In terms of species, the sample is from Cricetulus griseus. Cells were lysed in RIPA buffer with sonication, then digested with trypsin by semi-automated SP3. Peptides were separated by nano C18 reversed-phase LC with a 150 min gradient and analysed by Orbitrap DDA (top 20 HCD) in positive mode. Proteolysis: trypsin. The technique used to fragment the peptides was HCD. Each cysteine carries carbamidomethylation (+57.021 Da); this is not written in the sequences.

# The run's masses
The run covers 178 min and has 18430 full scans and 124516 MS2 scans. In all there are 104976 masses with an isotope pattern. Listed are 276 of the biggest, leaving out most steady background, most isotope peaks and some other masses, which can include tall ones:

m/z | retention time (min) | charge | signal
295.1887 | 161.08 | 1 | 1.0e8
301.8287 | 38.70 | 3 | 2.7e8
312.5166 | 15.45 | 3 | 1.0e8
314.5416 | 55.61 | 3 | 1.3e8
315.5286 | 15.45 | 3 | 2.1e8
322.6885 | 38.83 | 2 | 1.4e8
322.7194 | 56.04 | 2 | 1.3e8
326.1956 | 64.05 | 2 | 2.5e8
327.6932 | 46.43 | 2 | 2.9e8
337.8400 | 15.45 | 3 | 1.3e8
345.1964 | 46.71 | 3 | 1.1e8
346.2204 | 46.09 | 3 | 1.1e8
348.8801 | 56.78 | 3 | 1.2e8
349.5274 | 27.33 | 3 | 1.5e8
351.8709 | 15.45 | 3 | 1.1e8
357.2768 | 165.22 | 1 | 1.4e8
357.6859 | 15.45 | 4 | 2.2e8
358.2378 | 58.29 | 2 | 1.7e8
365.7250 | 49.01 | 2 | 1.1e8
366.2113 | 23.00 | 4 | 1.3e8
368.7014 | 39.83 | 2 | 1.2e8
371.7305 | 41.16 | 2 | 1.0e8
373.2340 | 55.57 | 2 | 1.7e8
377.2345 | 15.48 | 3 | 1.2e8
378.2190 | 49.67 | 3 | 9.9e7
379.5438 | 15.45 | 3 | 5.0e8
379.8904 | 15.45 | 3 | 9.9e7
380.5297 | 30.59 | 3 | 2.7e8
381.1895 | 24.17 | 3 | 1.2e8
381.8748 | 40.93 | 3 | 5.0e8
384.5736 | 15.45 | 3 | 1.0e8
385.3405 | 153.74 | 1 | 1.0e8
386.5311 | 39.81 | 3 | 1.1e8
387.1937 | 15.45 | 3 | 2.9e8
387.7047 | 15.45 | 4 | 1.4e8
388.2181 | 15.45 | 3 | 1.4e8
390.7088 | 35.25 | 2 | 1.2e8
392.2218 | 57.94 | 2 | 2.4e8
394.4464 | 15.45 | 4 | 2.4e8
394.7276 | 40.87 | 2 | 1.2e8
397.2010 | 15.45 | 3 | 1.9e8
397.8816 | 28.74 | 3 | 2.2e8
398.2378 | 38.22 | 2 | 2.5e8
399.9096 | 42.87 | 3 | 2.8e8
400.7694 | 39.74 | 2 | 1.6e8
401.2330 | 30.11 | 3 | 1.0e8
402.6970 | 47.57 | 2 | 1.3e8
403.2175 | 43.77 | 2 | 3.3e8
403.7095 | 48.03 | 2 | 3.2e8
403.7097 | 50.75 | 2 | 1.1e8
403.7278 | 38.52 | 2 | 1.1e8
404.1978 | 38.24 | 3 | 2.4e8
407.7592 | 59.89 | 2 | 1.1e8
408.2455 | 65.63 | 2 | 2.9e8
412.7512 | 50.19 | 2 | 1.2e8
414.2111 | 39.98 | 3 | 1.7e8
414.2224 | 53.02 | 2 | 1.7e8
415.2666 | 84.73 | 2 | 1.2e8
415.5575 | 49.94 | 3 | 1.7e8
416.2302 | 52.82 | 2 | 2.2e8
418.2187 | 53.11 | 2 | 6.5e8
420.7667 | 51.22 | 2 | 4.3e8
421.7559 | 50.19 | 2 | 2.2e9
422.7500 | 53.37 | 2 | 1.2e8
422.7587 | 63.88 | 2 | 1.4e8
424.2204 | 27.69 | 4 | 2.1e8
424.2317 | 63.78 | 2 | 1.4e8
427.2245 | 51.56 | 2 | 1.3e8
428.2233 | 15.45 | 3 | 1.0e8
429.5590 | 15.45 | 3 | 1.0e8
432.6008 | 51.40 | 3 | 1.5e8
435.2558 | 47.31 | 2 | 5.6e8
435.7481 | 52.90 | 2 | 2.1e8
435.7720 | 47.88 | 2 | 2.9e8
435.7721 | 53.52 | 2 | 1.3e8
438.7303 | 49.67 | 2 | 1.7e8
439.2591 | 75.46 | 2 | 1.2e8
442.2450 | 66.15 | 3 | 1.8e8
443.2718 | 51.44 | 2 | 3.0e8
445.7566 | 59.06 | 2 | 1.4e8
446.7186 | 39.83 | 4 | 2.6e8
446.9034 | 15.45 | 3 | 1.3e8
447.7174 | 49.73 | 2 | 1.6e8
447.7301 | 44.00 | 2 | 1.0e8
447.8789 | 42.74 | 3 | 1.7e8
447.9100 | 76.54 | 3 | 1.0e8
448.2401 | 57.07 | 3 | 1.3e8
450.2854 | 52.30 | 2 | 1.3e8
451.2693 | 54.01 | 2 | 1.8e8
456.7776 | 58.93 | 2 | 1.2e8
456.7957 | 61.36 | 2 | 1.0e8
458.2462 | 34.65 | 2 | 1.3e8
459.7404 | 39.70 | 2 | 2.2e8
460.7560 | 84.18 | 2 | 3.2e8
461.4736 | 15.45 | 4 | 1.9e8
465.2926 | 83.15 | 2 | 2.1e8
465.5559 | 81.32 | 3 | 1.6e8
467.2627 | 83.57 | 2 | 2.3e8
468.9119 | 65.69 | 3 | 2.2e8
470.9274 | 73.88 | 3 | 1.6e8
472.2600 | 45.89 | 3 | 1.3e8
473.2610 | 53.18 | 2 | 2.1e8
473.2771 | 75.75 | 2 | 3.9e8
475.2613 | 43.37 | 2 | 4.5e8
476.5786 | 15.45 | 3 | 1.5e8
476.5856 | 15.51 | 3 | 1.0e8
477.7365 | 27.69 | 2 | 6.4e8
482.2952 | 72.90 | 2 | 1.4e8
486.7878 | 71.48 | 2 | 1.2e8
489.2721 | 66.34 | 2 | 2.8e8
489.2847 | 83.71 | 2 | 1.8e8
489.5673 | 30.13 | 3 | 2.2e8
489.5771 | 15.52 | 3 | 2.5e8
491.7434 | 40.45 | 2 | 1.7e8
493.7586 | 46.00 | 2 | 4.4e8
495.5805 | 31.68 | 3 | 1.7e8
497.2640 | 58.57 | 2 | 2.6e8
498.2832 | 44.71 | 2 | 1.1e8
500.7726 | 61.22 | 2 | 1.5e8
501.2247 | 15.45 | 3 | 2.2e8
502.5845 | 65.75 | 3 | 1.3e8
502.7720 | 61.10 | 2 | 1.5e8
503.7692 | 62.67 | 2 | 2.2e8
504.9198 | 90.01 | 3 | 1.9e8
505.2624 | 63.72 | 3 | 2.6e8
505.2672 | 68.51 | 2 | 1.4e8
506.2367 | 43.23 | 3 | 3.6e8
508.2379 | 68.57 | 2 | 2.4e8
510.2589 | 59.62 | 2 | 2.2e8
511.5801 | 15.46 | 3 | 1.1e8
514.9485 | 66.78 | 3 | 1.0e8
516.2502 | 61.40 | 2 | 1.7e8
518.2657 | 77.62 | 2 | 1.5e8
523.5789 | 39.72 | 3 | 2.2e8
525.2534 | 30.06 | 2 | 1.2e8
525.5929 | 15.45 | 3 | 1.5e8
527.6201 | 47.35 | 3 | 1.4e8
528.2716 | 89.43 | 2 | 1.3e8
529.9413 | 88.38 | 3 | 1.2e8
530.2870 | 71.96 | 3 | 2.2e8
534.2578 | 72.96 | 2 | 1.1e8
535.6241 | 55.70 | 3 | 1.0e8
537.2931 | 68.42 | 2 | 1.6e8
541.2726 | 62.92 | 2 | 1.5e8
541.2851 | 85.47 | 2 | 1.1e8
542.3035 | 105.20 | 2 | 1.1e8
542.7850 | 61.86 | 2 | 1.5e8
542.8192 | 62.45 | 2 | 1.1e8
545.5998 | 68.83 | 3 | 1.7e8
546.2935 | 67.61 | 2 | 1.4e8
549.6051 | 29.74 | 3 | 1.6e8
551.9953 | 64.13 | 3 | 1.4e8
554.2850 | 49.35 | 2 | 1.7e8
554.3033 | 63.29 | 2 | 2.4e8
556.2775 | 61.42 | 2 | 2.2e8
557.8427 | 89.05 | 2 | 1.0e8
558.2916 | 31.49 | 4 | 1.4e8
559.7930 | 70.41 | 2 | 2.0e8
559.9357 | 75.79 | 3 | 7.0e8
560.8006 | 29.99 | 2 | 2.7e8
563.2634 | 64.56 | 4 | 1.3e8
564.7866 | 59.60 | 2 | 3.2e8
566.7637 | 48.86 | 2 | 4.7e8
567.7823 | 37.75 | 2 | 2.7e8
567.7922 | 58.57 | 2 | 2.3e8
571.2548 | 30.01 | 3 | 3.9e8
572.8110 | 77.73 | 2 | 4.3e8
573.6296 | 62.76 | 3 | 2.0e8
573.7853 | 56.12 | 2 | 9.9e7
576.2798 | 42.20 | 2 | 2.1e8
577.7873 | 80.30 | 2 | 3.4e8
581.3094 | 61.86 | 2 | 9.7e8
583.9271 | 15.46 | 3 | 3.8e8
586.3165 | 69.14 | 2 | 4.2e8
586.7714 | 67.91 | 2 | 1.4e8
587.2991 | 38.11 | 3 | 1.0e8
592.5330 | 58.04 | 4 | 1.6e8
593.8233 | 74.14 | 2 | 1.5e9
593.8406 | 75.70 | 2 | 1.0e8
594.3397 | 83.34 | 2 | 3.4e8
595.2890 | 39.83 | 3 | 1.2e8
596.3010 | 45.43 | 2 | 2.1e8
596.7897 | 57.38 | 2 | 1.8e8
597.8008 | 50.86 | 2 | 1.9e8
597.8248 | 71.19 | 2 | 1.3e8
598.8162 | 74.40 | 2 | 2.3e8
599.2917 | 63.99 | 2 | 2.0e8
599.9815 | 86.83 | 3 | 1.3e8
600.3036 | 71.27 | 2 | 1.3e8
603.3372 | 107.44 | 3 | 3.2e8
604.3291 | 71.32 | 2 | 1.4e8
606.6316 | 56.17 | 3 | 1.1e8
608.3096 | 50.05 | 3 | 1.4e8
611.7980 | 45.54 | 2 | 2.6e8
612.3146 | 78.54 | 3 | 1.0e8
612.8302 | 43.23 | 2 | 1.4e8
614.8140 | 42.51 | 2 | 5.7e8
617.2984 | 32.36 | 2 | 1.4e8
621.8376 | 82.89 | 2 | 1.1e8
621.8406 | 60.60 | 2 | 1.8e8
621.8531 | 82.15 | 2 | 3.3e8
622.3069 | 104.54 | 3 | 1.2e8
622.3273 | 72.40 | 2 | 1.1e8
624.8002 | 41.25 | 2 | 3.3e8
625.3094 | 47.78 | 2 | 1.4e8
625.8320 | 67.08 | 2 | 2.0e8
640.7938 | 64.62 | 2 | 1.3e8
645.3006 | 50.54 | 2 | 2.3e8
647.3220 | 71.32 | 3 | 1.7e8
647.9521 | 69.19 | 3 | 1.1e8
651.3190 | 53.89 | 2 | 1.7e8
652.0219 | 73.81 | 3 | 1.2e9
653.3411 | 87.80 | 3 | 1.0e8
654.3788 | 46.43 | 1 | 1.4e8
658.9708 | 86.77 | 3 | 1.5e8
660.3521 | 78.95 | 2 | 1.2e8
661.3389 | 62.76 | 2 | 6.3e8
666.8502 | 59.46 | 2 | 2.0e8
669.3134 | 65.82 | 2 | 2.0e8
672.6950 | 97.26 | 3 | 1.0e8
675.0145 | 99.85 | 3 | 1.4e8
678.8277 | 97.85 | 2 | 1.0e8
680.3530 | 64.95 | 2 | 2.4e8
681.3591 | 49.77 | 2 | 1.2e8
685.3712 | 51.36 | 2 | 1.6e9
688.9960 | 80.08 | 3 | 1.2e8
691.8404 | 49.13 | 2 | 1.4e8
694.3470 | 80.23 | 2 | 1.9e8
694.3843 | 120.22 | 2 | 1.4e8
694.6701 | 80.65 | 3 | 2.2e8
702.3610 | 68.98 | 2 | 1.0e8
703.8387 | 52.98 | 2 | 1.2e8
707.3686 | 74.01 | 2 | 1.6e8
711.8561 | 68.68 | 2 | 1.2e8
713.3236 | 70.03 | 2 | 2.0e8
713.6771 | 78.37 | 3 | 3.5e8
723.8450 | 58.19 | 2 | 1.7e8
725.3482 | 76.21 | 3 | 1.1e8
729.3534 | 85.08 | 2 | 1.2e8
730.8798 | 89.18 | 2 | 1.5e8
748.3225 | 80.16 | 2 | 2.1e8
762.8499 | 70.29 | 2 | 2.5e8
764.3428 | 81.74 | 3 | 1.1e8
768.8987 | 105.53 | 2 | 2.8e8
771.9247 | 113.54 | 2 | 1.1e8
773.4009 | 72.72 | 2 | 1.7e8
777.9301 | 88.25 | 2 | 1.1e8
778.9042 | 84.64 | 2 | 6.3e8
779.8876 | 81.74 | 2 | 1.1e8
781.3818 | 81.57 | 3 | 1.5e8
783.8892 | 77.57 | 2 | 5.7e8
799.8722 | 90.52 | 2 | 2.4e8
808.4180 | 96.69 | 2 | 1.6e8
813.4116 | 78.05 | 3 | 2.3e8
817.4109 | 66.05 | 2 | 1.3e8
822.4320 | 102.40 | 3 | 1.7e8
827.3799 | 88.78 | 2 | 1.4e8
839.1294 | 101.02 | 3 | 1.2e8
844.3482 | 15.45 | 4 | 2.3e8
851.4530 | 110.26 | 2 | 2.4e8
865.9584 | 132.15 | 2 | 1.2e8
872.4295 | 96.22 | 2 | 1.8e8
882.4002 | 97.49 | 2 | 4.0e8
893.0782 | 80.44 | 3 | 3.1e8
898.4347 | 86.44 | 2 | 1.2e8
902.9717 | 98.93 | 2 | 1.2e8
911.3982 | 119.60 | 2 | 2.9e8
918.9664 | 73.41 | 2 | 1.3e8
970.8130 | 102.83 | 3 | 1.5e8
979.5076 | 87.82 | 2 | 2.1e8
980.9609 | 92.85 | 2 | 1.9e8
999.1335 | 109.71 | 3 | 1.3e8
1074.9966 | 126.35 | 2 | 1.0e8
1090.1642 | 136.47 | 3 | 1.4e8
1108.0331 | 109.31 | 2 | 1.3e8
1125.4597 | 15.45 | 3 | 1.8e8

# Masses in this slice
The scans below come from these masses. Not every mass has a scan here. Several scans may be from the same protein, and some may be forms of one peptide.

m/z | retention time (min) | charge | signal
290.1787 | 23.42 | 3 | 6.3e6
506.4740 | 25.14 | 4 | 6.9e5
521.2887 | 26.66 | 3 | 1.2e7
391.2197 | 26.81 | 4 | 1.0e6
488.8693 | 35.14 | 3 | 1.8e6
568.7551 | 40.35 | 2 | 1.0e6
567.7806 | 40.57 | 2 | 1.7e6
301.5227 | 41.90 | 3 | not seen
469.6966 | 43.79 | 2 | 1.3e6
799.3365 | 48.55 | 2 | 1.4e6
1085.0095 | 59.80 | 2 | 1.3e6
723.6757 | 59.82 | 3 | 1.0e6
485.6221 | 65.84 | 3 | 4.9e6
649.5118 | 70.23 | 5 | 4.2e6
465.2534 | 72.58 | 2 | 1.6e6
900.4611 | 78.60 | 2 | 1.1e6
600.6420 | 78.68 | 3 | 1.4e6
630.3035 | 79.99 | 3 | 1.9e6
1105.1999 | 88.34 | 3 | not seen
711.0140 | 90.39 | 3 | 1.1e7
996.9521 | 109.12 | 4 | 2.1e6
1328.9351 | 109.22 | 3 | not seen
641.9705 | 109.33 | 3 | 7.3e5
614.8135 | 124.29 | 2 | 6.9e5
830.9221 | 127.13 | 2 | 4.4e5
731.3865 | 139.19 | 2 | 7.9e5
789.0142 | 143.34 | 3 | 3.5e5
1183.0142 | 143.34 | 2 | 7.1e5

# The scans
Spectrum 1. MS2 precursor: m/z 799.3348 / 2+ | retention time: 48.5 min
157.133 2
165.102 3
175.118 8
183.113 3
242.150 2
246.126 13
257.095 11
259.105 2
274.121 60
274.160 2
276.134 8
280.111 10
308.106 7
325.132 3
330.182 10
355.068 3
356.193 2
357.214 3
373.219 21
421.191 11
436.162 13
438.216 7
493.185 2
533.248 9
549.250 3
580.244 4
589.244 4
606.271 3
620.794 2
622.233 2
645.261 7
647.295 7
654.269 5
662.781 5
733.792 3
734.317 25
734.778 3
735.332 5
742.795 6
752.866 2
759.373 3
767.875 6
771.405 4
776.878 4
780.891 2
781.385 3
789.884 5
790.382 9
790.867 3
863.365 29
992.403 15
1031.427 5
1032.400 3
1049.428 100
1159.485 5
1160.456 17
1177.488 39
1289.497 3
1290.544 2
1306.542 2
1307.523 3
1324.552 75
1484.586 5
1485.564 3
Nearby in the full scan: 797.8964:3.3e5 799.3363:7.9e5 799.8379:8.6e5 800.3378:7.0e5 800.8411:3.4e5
Assignments:
y1 175.12
a2 246.13
b2 274.12
int FQ 276.13
int CF-CO 280.11
int CF 308.11
y3-NH3 356.19
y3 373.22
b3 421.19
int CFQ 436.16
int CFQG 493.19
y4 533.25
b4 549.25
y10-H2O++ 580.24
y10++ 589.24
b5 606.27
y5 647.30
y11-NH3++ 654.27
y11++ 662.78
y12-H2O++ 733.79
y6 734.32
y12++ 742.80
y7 863.37
y8 992.40
y9-H2O 1031.43
y9-NH3 1032.40
y9 1049.43
y10-H2O 1159.49
y10-NH3 1160.46
y10 1177.49
y11-H2O 1306.54
y11-NH3 1307.52
y11 1324.55
y12 1484.59
Leading candidate: ICFQGEESNCPTR, confident

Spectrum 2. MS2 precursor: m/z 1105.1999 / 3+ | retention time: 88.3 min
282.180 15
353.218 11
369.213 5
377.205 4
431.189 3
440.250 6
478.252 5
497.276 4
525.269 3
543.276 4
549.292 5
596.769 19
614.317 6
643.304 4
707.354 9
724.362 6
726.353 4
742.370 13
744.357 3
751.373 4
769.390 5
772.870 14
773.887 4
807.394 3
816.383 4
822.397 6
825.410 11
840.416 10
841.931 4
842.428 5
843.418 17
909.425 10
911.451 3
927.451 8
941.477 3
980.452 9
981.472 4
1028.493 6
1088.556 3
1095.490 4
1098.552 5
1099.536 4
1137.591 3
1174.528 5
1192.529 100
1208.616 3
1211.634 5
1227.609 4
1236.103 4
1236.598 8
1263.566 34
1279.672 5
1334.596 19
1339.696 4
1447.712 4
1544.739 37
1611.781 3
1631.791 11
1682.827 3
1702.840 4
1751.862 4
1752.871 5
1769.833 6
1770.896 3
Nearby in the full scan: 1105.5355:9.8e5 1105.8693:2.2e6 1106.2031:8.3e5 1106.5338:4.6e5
Assignments:
b3-H2O 282.18
int PLAA 353.22
int PSAL 369.21
y3 377.21
y4 478.25
int PSALQ 497.28
b6-H2O 525.27
b6 543.28
y5 549.29
y12++ 596.77
b7 614.32
y7 707.35
y15++ 724.36
b8 742.37
y16++ 772.87
y17-H2O++ 807.39
y17++ 816.38
y8 822.40
b9-H2O 825.41
b9 843.42
y9 909.43
y10 980.45
y11 1095.49
b12 1098.55
precursor-NH3+++ 1099.54
y12-H2O 1174.53
y12 1192.53
b13 1211.63
y26-NH3++ 1227.61
y26++ 1236.10
y26++ isotope 1236.60
y13 1263.57
y14 1334.60
b14 1339.70
y15 1447.71
y16 1544.74
b17 1611.78
y17 1631.79
b18 1682.83
y18 1702.84
b19-H2O 1751.86
b19-NH3 1752.87
b19 1769.83
Leading candidate: VSLGDAAQTPSALQGSQASPLAAPDASDSAATTEK, confident

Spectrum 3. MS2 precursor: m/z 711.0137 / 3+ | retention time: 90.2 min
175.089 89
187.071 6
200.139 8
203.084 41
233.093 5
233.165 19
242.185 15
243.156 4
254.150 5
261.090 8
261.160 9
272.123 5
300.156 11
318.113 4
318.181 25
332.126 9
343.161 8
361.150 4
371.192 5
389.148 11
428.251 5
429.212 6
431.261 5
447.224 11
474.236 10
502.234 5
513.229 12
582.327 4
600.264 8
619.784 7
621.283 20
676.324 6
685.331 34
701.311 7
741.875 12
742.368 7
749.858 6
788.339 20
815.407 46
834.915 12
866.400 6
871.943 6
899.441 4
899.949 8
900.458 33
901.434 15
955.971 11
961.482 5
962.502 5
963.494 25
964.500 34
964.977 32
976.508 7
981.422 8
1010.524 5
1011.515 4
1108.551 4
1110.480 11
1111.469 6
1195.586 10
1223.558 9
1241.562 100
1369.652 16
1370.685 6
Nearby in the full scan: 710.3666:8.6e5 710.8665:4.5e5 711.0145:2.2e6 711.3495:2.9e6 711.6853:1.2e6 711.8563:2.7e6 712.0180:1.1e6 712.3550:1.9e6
Assignments:
a2 175.09
int EG 187.07
b2 203.08
int ME-CO 233.09
int IF-CO 233.17
int IK 242.19
int ME 261.09
int IF 261.16
int EGI 300.16
int MEG 318.11
int GIF 318.18
b3 332.13
b4 389.15
int GIFI 431.26
int EGIF 447.22
a5 474.24
b5 502.23
y4 513.23
y5 600.26
y12++ 621.28
y13-H2O++ 676.32
y13++ 685.33
y6 701.31
y14++ 741.88
y7 788.34
y15++ 815.41
y16++ 871.94
y17++ 900.46
y18-H2O++ 955.97
y18++ 964.98
y12-H2O 1223.56
y12 1241.56
y13 1369.65
Leading candidate: AMEGIFIKPGADLSTSHDEL, confident

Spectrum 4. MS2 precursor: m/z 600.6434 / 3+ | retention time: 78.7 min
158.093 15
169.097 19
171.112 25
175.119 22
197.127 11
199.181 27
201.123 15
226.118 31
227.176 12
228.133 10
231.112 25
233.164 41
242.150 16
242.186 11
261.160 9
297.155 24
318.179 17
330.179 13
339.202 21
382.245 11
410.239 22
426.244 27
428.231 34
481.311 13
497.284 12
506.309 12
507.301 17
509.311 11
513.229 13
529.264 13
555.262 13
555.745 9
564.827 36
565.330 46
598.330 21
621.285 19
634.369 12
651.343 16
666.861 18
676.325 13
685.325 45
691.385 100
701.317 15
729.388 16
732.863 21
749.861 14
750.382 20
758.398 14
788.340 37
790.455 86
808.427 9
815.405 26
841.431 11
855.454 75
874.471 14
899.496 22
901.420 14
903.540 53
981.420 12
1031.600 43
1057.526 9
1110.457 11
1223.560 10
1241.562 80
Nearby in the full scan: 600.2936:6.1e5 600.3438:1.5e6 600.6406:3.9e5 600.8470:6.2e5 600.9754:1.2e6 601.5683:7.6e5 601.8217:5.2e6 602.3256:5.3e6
Relative to scan 3, the neutral mass is about 331.11 Da lighter. The peaks in common include that scan's y4, y7, y12, y12++, y13++ and y15++.
Assignments:
b2 171.11
int PGA 226.12
b3 318.18
y4 513.23
y12++ 621.29
y13-H2O++ 676.33
y13++ 685.33
y14-H2O++ 732.86
y7 788.34
y15++ 815.41
b9 899.50
y8 901.42
y12-H2O 1223.56
y12 1241.56
Leading candidate: GIFIKPGADLSTSHDEL, confident

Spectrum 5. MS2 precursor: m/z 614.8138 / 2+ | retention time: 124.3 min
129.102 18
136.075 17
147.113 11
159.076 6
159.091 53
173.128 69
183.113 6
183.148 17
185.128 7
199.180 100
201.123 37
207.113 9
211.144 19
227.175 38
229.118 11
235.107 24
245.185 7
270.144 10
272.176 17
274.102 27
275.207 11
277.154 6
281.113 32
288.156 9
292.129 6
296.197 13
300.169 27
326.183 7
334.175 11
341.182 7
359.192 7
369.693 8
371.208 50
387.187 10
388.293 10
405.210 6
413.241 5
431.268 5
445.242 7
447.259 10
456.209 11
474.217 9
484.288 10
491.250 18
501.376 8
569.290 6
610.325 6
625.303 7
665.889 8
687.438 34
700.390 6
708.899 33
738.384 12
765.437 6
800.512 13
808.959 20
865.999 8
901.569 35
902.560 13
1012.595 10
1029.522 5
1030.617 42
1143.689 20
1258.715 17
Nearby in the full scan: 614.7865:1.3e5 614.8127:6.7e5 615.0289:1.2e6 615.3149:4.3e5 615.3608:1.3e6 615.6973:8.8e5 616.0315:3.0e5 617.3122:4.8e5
Assignments:
immonium Y 136.08
a2 207.11
b2 235.11
y2 281.11
b3 334.18
b4 447.26
y4 491.25
b5 610.33
b6 738.38
Leading candidate: YAVLYQPLFD, likely

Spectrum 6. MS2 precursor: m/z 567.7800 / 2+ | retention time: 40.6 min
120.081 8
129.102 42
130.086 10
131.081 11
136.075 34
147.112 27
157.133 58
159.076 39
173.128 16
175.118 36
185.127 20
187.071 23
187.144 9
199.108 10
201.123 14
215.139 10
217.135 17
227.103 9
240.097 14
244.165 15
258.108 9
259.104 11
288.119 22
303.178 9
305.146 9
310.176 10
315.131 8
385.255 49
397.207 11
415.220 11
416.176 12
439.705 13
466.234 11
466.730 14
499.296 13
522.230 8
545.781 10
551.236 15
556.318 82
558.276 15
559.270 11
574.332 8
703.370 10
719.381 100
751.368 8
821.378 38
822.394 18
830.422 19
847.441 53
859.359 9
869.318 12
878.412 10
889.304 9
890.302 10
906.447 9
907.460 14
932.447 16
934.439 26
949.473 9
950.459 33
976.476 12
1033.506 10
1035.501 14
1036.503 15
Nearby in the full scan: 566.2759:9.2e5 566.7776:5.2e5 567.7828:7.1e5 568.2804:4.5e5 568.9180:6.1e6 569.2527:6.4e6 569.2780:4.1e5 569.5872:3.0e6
Assignments:
a2 131.08
immonium Y 136.08
b2 159.08
y1 175.12
int GE 187.07
int EQ-H2O 240.10
int EQ 258.11
b3 288.12
int GEQ 315.13
y3 385.26
b4 416.18
y4 499.30
y5 556.32
precursor-NH3++ 559.27
y6 719.38
y7 847.44
y8 976.48
y9 1033.51
Leading candidate: TGEQYGNPIR, confident

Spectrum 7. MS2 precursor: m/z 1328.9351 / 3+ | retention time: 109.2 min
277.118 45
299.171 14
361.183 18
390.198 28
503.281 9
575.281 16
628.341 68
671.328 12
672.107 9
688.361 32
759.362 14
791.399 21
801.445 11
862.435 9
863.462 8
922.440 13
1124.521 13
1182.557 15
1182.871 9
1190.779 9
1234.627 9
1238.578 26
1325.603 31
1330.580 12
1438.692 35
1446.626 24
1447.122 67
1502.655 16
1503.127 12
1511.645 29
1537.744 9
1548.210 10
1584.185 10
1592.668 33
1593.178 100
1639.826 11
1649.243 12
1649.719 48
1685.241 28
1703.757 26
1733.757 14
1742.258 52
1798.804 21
Assignments:
b2 277.12
int INA 299.17
b3 390.20
b4 503.28
b6-NH3 671.33
b6 688.36
b7 801.45
y7 862.44
y23++ 1446.63
y23++ isotope 1447.12
y24-NH3++ 1502.66
y25-NH3++ 1584.19
y25++ 1592.67
y25++ isotope 1593.18
y26++ 1649.24
y14 1703.76
Leading candidate: FEIINAIYEPTEEECEWKPDEEEEISEELKEK, probable

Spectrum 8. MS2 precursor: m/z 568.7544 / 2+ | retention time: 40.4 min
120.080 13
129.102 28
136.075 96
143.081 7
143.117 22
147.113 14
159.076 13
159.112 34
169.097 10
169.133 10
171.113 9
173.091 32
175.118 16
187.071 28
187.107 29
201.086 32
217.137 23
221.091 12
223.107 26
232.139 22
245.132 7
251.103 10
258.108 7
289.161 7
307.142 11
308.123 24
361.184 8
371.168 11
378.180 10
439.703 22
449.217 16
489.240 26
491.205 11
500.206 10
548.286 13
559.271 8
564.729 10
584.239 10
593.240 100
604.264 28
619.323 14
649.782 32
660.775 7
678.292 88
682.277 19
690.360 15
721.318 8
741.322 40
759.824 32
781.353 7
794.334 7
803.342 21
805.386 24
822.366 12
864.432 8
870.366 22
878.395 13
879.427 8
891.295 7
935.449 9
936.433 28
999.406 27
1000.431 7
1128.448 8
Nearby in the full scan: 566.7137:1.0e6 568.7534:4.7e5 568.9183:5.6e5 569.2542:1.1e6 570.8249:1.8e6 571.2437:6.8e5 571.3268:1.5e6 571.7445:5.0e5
Assignments:
y1-H2O 129.10
y1 147.11
a2 173.09
b2 201.09
y2 307.14
y3 378.18
y4 449.22
y5 548.29
y6 619.32
y7 690.36
b8-H2O 741.32
y8 805.39
y9 936.43
Leading candidate: AEMDAAVAACK, confident
Probably co-isolated: VSYGIGEEEHDQEGR, charge 3, m/z 568.92; its peaks: y1 175.12, b2 187.11, y2 232.14, y3 361.18, y4 489.24, y5 604.26, y7 870.37, y8 999.41, y9 1128.45

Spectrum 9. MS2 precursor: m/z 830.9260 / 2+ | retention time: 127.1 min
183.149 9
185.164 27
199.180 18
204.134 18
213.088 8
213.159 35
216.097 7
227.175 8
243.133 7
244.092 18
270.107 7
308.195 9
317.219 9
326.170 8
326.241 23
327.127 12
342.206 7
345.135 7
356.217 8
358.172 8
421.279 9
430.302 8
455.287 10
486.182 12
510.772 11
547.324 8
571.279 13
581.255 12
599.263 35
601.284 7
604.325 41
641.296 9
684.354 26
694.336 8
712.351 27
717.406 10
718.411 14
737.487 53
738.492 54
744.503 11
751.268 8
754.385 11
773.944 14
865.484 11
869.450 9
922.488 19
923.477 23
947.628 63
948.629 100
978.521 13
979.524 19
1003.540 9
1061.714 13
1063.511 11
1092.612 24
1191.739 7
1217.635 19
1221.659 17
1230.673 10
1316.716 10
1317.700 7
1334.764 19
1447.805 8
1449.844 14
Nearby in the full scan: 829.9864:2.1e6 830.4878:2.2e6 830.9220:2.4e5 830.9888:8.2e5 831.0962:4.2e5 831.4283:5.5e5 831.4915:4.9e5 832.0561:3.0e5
Assignments:
a2 216.10
b2 244.09
b3-H2O 327.13
b3 345.14
y4 547.32
y8 1003.54
y10 1217.64
y11 1316.72
Leading candidate: NETVDVEDIVTWLK, possible

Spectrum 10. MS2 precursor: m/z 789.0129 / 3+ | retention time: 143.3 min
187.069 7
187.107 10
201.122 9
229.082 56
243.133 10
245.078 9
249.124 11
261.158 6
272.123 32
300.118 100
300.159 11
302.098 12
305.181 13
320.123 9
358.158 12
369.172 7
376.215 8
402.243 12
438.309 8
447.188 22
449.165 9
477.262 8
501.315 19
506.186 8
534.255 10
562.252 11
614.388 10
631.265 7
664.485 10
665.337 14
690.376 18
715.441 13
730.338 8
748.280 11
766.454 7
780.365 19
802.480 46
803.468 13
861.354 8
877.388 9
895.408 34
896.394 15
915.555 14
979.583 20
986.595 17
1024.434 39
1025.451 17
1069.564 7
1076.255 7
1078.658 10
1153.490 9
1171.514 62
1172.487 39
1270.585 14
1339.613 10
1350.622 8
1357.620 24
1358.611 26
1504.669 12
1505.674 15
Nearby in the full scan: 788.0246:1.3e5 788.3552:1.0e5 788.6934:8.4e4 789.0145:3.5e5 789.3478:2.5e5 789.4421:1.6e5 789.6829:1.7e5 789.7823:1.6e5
Assignments:
int DA 187.07
int SV 187.11
b2 229.08
int EL 243.13
int DE 245.08
int LF 261.16
a3 272.12
b3 300.12
int GDE 302.10
y3 305.18
int FGD 320.12
int DEL 358.16
y4 376.22
b4 447.19
int FGDE 449.17
y5 477.26
y7 665.34
b7 748.28
y8 780.37
b8 861.35
y9-H2O 877.39
y9 895.41
y10 1024.43
y11-H2O 1153.49
y11 1171.51
y12 1270.59
y13-H2O 1339.61
y13 1357.62
y14 1504.67
y14 isotope 1505.67
Leading candidate: [Acetyl]-ADAFGDELFSVFEDDSTTAGTK, confident
Probably co-isolated: KPLVIIAEDVDGEALSTLVLNR, charge 3, m/z 789.11; its peaks: y3 402.24, b4 438.31, y4 501.32, y6 715.44, y7 802.48, y8 915.56, b9 979.58, y9 986.60

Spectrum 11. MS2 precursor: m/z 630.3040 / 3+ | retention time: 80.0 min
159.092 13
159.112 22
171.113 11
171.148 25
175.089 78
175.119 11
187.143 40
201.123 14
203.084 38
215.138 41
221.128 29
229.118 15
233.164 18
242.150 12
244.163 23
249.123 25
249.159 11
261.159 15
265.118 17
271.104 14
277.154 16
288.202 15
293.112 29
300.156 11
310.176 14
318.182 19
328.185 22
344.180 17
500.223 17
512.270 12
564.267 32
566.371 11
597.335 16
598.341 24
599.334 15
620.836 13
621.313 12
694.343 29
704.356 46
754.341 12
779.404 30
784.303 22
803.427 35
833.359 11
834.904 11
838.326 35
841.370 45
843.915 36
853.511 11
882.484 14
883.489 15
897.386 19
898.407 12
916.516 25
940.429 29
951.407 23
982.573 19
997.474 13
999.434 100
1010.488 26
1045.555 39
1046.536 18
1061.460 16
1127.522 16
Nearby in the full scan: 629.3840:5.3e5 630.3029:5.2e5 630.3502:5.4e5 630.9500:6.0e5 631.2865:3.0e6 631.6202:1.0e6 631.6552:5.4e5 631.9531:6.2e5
Compared with scan 3, this peptide measures about 242.13 Da lighter. Recurring here: that scan's b2. Shifted by that mass, divided by the ion's charge: that scan's y4 to 271.10 (y2 here), y12 to 999.43 (y10 here), y12++ to 500.22 (y10++ here), y13 to 1127.52 (y11 here), y13++ to 564.27 (y11++ here).
Assignments:
a2 175.09
b2 203.08
y2 271.10
int EGI 300.16
int GIF 318.18
y10++ 500.22
y11++ 564.27
y13++ 694.34
y15++ 779.40
y16-H2O++ 834.90
y16++ 843.92
y10 999.43
y11 1127.52
Leading candidate: AMEGIFIKPGADLSTSHD, likely

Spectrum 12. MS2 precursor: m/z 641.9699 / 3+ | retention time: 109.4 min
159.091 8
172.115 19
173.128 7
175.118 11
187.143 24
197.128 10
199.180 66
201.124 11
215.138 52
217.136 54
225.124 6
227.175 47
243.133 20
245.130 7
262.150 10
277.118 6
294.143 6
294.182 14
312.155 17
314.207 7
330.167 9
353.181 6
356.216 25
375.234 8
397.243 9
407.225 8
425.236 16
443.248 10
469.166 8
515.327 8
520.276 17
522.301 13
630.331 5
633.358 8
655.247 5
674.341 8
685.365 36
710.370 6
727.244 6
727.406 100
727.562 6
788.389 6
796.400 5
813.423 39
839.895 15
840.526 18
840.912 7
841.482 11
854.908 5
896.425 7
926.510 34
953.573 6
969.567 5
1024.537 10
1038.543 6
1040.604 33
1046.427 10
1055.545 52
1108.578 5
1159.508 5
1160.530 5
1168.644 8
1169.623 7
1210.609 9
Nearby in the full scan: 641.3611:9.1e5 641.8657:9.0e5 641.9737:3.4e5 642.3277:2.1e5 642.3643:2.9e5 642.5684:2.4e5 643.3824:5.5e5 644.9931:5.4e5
Assignments:
immonium W 159.09
a2 217.14
b2 245.13
y2 294.18
y4 520.28
y5 633.36
y10++ 674.34
y13++ 839.90
y14++ 896.43
y8 1024.54
y9 1210.61
Leading candidate: MISDEHWYLDLPEFK via the M+1 peak, probable

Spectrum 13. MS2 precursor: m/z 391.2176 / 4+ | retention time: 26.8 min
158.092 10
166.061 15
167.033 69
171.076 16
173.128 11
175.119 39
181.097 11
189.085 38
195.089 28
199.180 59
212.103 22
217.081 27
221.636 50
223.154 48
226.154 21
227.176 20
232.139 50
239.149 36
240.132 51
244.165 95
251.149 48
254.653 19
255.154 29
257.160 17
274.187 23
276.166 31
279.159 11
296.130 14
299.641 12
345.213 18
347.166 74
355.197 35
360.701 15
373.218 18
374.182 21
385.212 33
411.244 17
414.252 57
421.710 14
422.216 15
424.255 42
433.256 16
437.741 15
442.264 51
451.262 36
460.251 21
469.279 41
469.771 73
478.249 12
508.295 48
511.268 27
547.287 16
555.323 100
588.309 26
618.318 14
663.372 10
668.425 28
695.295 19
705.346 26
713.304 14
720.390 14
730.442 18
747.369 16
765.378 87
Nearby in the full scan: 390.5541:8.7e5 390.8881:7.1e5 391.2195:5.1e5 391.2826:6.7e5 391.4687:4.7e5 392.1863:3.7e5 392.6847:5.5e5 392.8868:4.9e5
Assignments:
y4++ 221.64
y2-H2O 226.15
b2-H2O 239.15
b2-NH3 240.13
y2 244.17
b2 257.16
y3 345.21
int PKE 355.20
y4-H2O 424.26
b4-H2O 433.26
b8-H2O++ 437.74
y4 442.26
b4 451.26
b9++ 511.27
Leading candidate: KQPPKEPSEVPTPK, probable

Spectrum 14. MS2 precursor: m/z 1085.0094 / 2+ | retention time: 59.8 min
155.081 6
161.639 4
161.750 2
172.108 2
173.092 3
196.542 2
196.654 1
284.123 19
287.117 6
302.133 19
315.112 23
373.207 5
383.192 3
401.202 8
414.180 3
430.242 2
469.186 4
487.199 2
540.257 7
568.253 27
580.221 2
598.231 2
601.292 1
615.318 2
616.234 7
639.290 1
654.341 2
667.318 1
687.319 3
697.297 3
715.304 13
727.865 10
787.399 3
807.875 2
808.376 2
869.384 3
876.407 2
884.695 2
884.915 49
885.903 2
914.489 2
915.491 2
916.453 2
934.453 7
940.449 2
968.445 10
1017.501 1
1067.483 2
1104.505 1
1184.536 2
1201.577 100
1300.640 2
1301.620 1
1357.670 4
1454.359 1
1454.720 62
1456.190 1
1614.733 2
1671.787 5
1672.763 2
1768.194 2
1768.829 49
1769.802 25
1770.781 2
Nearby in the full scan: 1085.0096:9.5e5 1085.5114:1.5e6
Assignments:
b2-H2O 155.08
b2 173.09
b3-H2O 284.12
b3 302.13
int PGC 315.11
a4 373.21
b4-H2O 383.19
b4 401.20
int VPGC 414.18
y4 430.24
int PGCPG 469.19
int PGCPGV 568.25
y12++ 601.29
y6 615.32
b7-H2O 697.30
b7 715.30
y15++ 727.87
y8 787.40
y16++ 807.88
y16++ isotope 808.38
b9 869.38
y18-NH3++ 876.41
y18++ 884.92
y9 916.45
y19++ 934.45
a10 940.45
b10 968.45
y10 1017.50
y12-NH3 1184.54
y12 1201.58
y13 1300.64
y14 1357.67
y15 1454.72
y16 1614.73
y17 1671.79
y18 1768.83
Leading candidate: ATEVPGCPGVPSTETAGQTGPR, confident

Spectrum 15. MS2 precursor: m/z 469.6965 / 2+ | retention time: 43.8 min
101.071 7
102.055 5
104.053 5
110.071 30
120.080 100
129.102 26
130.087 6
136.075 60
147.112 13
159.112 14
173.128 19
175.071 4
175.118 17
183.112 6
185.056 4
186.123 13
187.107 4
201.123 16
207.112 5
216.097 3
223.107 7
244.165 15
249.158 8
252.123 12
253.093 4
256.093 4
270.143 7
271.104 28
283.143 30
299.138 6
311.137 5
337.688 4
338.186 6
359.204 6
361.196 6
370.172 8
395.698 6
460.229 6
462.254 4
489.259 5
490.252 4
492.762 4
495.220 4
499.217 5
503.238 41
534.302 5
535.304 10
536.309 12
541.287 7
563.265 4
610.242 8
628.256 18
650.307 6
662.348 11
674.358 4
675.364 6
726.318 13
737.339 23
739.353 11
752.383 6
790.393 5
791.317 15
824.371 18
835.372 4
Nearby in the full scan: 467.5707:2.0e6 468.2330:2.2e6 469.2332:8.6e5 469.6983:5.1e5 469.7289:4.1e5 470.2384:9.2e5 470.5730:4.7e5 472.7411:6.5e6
Assignments:
immonium E 102.06
immonium H 110.07
immonium F 120.08
immonium Y 136.08
y2-H2O 253.09
y2 271.10
a2 283.14
b2 311.14
y3 370.17
int EEVH 495.22
y4 499.22
y5-H2O 610.24
y5 628.26
y6 791.32
Leading candidate: FYEEVHD, probable

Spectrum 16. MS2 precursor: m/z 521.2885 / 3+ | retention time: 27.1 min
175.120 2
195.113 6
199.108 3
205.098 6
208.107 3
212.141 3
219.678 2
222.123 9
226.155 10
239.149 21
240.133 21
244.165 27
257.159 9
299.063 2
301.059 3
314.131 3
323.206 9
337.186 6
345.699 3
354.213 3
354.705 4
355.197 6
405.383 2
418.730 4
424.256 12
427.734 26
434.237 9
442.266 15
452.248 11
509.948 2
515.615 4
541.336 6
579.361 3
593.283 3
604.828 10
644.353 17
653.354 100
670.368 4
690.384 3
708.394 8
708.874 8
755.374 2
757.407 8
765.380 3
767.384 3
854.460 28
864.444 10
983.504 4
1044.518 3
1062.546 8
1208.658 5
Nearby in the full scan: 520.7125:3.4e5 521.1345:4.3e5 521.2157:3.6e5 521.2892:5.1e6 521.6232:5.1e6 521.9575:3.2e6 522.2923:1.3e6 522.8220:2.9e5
The same neutral mass as scan 13, in a different charge state and at about the same time. Recurring here: scan 13's b2, y2 and y4.
Assignments:
int PP 195.11
int PT 199.11
y2-H2O 226.16
b2-H2O 239.15
b2-NH3 240.13
y2 244.17
b2 257.16
int EPS 314.13
int PPK 323.21
b3-NH3 337.19
b6-H2O++ 345.70
b3 354.21
b6++ 354.71
int PKE 355.20
y8-H2O++ 418.73
y4-H2O 424.26
y8++ 427.73
b4-NH3 434.24
y4 442.27
int PPKE 452.25
precursor-NH3+++ 515.62
y5 541.34
b5 579.36
y11++ 604.83
y12-H2O++ 644.35
y12++ 653.35
y13-NH3++ 708.87
y7 757.41
y8 854.46
y9 983.50
y11 1208.66
Leading candidate: KQPPKEPSEVPTPK, confident

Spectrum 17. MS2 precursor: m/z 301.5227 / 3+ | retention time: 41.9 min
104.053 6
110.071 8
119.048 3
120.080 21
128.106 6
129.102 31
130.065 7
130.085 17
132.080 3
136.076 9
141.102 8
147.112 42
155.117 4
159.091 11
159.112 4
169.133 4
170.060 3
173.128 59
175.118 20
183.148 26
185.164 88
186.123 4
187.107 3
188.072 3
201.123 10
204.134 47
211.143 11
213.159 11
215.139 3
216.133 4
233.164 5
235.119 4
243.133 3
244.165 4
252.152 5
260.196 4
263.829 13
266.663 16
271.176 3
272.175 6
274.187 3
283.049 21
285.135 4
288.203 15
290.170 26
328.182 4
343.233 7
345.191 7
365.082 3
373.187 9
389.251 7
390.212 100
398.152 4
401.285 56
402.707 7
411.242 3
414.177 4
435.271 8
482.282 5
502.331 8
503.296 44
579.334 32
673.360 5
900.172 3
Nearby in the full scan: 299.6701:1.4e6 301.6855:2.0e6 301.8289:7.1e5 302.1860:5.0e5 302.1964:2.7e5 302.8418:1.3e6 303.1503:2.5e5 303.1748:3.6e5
Assignments:
immonium H 110.07
y1 175.12
a2 183.15
b2 211.14
y7+++ 263.83
y2 274.19
y5++ 290.17
y3 411.24
y4 482.28
y5 579.33
Leading candidate: LPLPAHVR, probable

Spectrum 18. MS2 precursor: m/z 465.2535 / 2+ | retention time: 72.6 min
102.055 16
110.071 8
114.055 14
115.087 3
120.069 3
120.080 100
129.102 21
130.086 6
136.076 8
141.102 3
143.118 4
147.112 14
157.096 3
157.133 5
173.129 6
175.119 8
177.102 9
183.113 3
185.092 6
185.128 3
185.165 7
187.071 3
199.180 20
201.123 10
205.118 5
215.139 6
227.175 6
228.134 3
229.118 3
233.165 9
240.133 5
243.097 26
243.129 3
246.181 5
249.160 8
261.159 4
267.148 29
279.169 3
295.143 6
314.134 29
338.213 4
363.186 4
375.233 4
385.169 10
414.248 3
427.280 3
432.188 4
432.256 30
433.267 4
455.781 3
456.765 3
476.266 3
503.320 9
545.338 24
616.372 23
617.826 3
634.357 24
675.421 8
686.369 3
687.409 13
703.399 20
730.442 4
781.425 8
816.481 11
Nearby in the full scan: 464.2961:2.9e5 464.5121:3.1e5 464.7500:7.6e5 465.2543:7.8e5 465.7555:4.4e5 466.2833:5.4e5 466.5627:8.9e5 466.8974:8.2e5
Assignments:
immonium E 102.06
b1 114.06
y1 175.12
b2 243.10
b3 314.13
y3 375.23
b4 385.17
y4-H2O 414.25
y4 432.26
y5 545.34
y6 616.37
y7 687.41
Leading candidate: [Acetyl]-AEAALGTVR, confident

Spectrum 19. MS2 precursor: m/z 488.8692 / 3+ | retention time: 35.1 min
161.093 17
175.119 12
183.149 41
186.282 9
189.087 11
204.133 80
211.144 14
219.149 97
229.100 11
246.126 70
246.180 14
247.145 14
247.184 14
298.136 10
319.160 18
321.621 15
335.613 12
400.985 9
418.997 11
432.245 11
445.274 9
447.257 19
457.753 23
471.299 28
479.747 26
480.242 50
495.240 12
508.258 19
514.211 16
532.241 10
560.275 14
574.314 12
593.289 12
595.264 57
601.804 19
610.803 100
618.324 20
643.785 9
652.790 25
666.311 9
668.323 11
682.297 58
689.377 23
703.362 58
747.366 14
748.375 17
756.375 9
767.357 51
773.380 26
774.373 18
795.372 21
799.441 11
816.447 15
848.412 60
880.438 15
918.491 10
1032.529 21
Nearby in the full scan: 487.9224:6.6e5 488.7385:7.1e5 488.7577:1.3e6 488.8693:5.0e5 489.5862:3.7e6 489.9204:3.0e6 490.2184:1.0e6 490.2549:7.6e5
Assignments:
y1 175.12
y4++ 298.14
b6++ 335.61
y8++ 495.24
y4 595.26
y11-H2O++ 643.79
y11++ 652.79
y5 682.30
y6 795.37
Leading candidate: CGEEGHLSPYCR, confident

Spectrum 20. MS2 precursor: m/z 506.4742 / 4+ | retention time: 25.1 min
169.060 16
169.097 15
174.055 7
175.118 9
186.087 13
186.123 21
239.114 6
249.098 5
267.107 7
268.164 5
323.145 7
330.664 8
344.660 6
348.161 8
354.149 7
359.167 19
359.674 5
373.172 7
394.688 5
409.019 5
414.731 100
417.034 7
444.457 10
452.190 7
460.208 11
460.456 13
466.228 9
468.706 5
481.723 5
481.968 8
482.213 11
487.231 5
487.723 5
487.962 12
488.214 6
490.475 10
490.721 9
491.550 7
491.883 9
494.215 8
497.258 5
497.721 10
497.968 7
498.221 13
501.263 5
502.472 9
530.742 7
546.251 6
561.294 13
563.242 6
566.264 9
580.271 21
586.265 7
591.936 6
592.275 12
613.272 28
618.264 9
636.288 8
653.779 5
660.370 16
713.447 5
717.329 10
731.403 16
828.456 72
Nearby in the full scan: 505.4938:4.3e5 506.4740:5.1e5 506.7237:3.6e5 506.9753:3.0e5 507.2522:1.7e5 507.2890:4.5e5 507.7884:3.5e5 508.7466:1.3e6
Assignments:
b2-NH3 169.06
b2 186.09
b3 323.15
b6++ 344.66
y2-NH3 348.16
y5++ 359.17
b7++ 373.17
y6++ 394.69
b4 452.19
y16++++ 460.21
y16++++ isotope 460.46
y3 466.23
b9++ 482.21
y8++ 487.23
precursor-CH4SO++++ 490.48
y13+++ 491.55
y13+++ isotope 491.88
y9++ 530.74
y4-NH3 563.24
y10++ 566.26
y4 580.27
y16+++ 613.27
b12++ 618.26
b13++ 653.78
y5 717.33
Leading candidate: GQHEVHGM[Oxidation]ASANAHNTW[Dioxidation]K, probable

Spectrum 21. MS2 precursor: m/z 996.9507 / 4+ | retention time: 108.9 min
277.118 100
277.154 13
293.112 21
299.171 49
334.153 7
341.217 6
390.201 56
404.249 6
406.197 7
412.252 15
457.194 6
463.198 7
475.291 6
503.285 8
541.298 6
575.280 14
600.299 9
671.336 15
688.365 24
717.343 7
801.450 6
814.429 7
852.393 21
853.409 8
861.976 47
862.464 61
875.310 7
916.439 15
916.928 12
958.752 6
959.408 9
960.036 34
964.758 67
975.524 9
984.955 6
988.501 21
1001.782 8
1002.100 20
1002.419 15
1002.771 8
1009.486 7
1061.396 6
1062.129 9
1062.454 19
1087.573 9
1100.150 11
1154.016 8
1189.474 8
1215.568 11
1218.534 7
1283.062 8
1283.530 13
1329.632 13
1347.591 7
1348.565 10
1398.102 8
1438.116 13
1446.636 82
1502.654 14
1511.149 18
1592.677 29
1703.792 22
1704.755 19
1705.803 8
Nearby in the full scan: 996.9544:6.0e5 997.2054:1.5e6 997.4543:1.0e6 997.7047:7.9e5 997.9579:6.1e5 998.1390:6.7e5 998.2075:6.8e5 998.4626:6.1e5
The same neutral mass as scan 7, in a different charge state and at about the same time. The peaks in common include scan 7's b2, b3, b4, b6, b7, y14, y23++ and y25++.
Assignments:
b2 277.12
int IY 277.15
int YE 293.11
int INA 299.17
int IIN 341.22
b3 390.20
y3 404.25
int IYE 406.20
int IINA 412.25
int EPTE 457.19
a4 475.29
b4 503.29
b5-NH3 600.30
b6-NH3 671.34
b6 688.37
b7 801.45
y14++ 852.39
y7 862.46
y15++ 916.44
y23+++ 964.76
y8 975.52
y16++ 1009.49
y25+++ 1062.13
y18++ 1154.02
y19++ 1218.53
y20++ 1283.06
y21++ 1347.59
y22++ 1398.10
y23-NH3++ 1438.12
y23++ 1446.64
y24-NH3++ 1502.65
y24++ 1511.15
y25++ 1592.68
y14 1703.79
Leading candidate: FEIINAIYEPTEEECEWKPDEEEEISEELKEK, confident

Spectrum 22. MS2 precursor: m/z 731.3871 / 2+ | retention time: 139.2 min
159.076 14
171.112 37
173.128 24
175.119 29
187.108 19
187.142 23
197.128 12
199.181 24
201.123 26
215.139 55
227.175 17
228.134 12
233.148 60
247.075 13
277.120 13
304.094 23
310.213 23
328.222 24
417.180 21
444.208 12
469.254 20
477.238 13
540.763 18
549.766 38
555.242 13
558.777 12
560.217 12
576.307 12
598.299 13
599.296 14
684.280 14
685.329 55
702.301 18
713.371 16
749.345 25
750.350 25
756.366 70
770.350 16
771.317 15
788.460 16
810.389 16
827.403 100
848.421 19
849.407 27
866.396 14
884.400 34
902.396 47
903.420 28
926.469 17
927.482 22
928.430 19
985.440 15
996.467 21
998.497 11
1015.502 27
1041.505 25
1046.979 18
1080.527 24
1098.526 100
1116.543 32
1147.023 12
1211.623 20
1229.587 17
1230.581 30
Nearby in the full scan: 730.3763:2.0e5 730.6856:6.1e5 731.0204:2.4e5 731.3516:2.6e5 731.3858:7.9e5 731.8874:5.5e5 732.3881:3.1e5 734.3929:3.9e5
Assignments:
b2 171.11
y2-H2O 215.14
b3 228.13
y2 233.15
y3-H2O 328.22
b5 444.21
b6-H2O 555.24
b7-H2O 684.28
b7 702.30
b8-H2O 771.32
b9-H2O 884.40
b9 902.40
b10 1015.50
b11-H2O 1098.53
b11 1116.54
b12-H2O 1211.62
Leading candidate: GLGTDEESILTLLT, confident

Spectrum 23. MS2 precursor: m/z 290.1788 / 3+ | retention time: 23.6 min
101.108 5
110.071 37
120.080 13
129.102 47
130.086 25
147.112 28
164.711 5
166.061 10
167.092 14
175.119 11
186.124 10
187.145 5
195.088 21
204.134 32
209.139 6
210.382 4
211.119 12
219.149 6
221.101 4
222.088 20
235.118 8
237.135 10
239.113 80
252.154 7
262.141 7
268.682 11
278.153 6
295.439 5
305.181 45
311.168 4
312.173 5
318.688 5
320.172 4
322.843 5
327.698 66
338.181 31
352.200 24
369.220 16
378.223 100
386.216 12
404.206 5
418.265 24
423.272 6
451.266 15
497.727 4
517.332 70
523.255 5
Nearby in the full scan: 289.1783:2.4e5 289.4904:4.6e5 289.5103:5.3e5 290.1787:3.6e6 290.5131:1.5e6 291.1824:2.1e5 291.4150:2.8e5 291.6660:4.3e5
Assignments:
immonium K 101.11
immonium H 110.07
y1-H2O 129.10
y1-NH3 130.09
y1 147.11
y2-H2O 186.12
a2 187.15
y2 204.13
int HV-CO 209.14
int TH-CO 211.12
int TH-H2O 221.10
int HV 237.14
int TH 239.11
y3 305.18
int THV-H2O 320.17
y6++ 327.70
int THV 338.18
b3 352.20
y7-H2O++ 369.22
y7++ 378.22
y4 418.27
a4 423.27
b4 451.27
y5 517.33
Leading candidate: LTHVLTGK, confident

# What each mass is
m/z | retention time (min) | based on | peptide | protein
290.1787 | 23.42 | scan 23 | LTHVLTGK | Sdf2l1
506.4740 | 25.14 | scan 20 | GQHEVHGM[Oxidation]ASANAHNTW[Dioxidation]K | Sdf2l1
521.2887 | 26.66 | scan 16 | KQPPKEPSEVPTPK | a variant or close relative of HMGA1
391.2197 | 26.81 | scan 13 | KQPPKEPSEVPTPK | a variant or close relative of HMGA1
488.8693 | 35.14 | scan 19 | CGEEGHLSPYCR | LOW QUALITY PROTEIN: zinc finger CCHC domain-containing protein 3 (A0A9J7FK84)
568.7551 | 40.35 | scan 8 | AEMDAAVAACK | Aldh6a1
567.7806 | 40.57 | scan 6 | TGEQYGNPIR | Sdf2l1
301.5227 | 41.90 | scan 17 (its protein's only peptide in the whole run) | LPLPAHVR | Tlcd1 (rests on one peptide)
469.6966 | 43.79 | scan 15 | FYEEVHD | Nucleosome assembly protein 1-like 1 (A0A8C2MME2)
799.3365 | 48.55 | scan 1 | ICFQGEESNCPTR | LOW QUALITY PROTEIN: zinc finger CCHC domain-containing protein 3 (A0A9J7FK84)
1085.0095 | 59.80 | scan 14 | ATEVPGCPGVPSTETAGQTGPR | Txlna
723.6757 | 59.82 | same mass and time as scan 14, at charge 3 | ATEVPGCPGVPSTETAGQTGPR | Txlna
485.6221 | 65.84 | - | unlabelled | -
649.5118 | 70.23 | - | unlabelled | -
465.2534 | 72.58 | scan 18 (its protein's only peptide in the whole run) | [Acetyl]-AEAALGTVR | Jmjd7 (rests on one peptide)
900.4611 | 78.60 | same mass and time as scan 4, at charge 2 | GIFIKPGADLSTSHDEL | Sdf2l1
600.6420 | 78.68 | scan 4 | GIFIKPGADLSTSHDEL | Sdf2l1
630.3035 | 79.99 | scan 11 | AMEGIFIKPGADLSTSHD (uncertain) | Sdf2l1, if the peptide is right
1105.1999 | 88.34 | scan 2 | VSLGDAAQTPSALQGSQASPLAAPDASDSAATTEK | Pym1
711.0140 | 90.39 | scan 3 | AMEGIFIKPGADLSTSHDEL | Sdf2l1
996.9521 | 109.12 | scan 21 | FEIINAIYEPTEEECEWKPDEEEEISEELKEK | Nucleosome assembly protein 1-like 1 (A0A8C2MME2)
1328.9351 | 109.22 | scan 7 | FEIINAIYEPTEEECEWKPDEEEEISEELKEK | Nucleosome assembly protein 1-like 1 (A0A8C2MME2)
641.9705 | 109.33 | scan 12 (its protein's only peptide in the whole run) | MISDEHWYLDLPEFK via the M+1 peak | M-phase phosphoprotein 6 (A0A061IDT6) (rests on one peptide)
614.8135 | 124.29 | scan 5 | YAVLYQPLFD (uncertain) | Nucleosome assembly protein 1-like 1 (A0A8C2MME2), if the peptide is right
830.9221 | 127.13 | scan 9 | NETVDVEDIVTWLK (uncertain) | LOW QUALITY PROTEIN: zinc finger CCHC domain-containing protein 3 (A0A9J7FK84), if the peptide is right
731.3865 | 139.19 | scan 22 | GLGTDEESILTLLT | Annexin (A0A061IML2)
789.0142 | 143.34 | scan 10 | [Acetyl]-ADAFGDELFSVFEDDSTTAGTK | Mtrex
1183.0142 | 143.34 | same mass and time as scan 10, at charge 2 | [Acetyl]-ADAFGDELFSVFEDDSTTAGTK | Mtrex

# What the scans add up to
- Scans 1 and 19: 2 peptides of LOW QUALITY PROTEIN: zinc finger CCHC domain-containing protein 3 (LOC100765833, A0A9J7FK84). These scans cover residues 248-260 and 435-446 of its 482 residues. Scan 9 may belong here too.
- Scans 3, 4, 6, 20 and 23: 5 peptides of Stromal cell-derived factor 2-like 1 (Sdf2l1, A0A8C2MYW4). These scans cover residues 105-112 and 173-220 of its 220 residues. Scan 11 may belong here too.
- Scans 7, 15 and 21: 2 peptides of Nucleosome assembly protein 1-like 1 (A0A8C2MME2). These scans cover residues 110-116 and 133-164 of its 406 residues. Scan 5 may belong here too.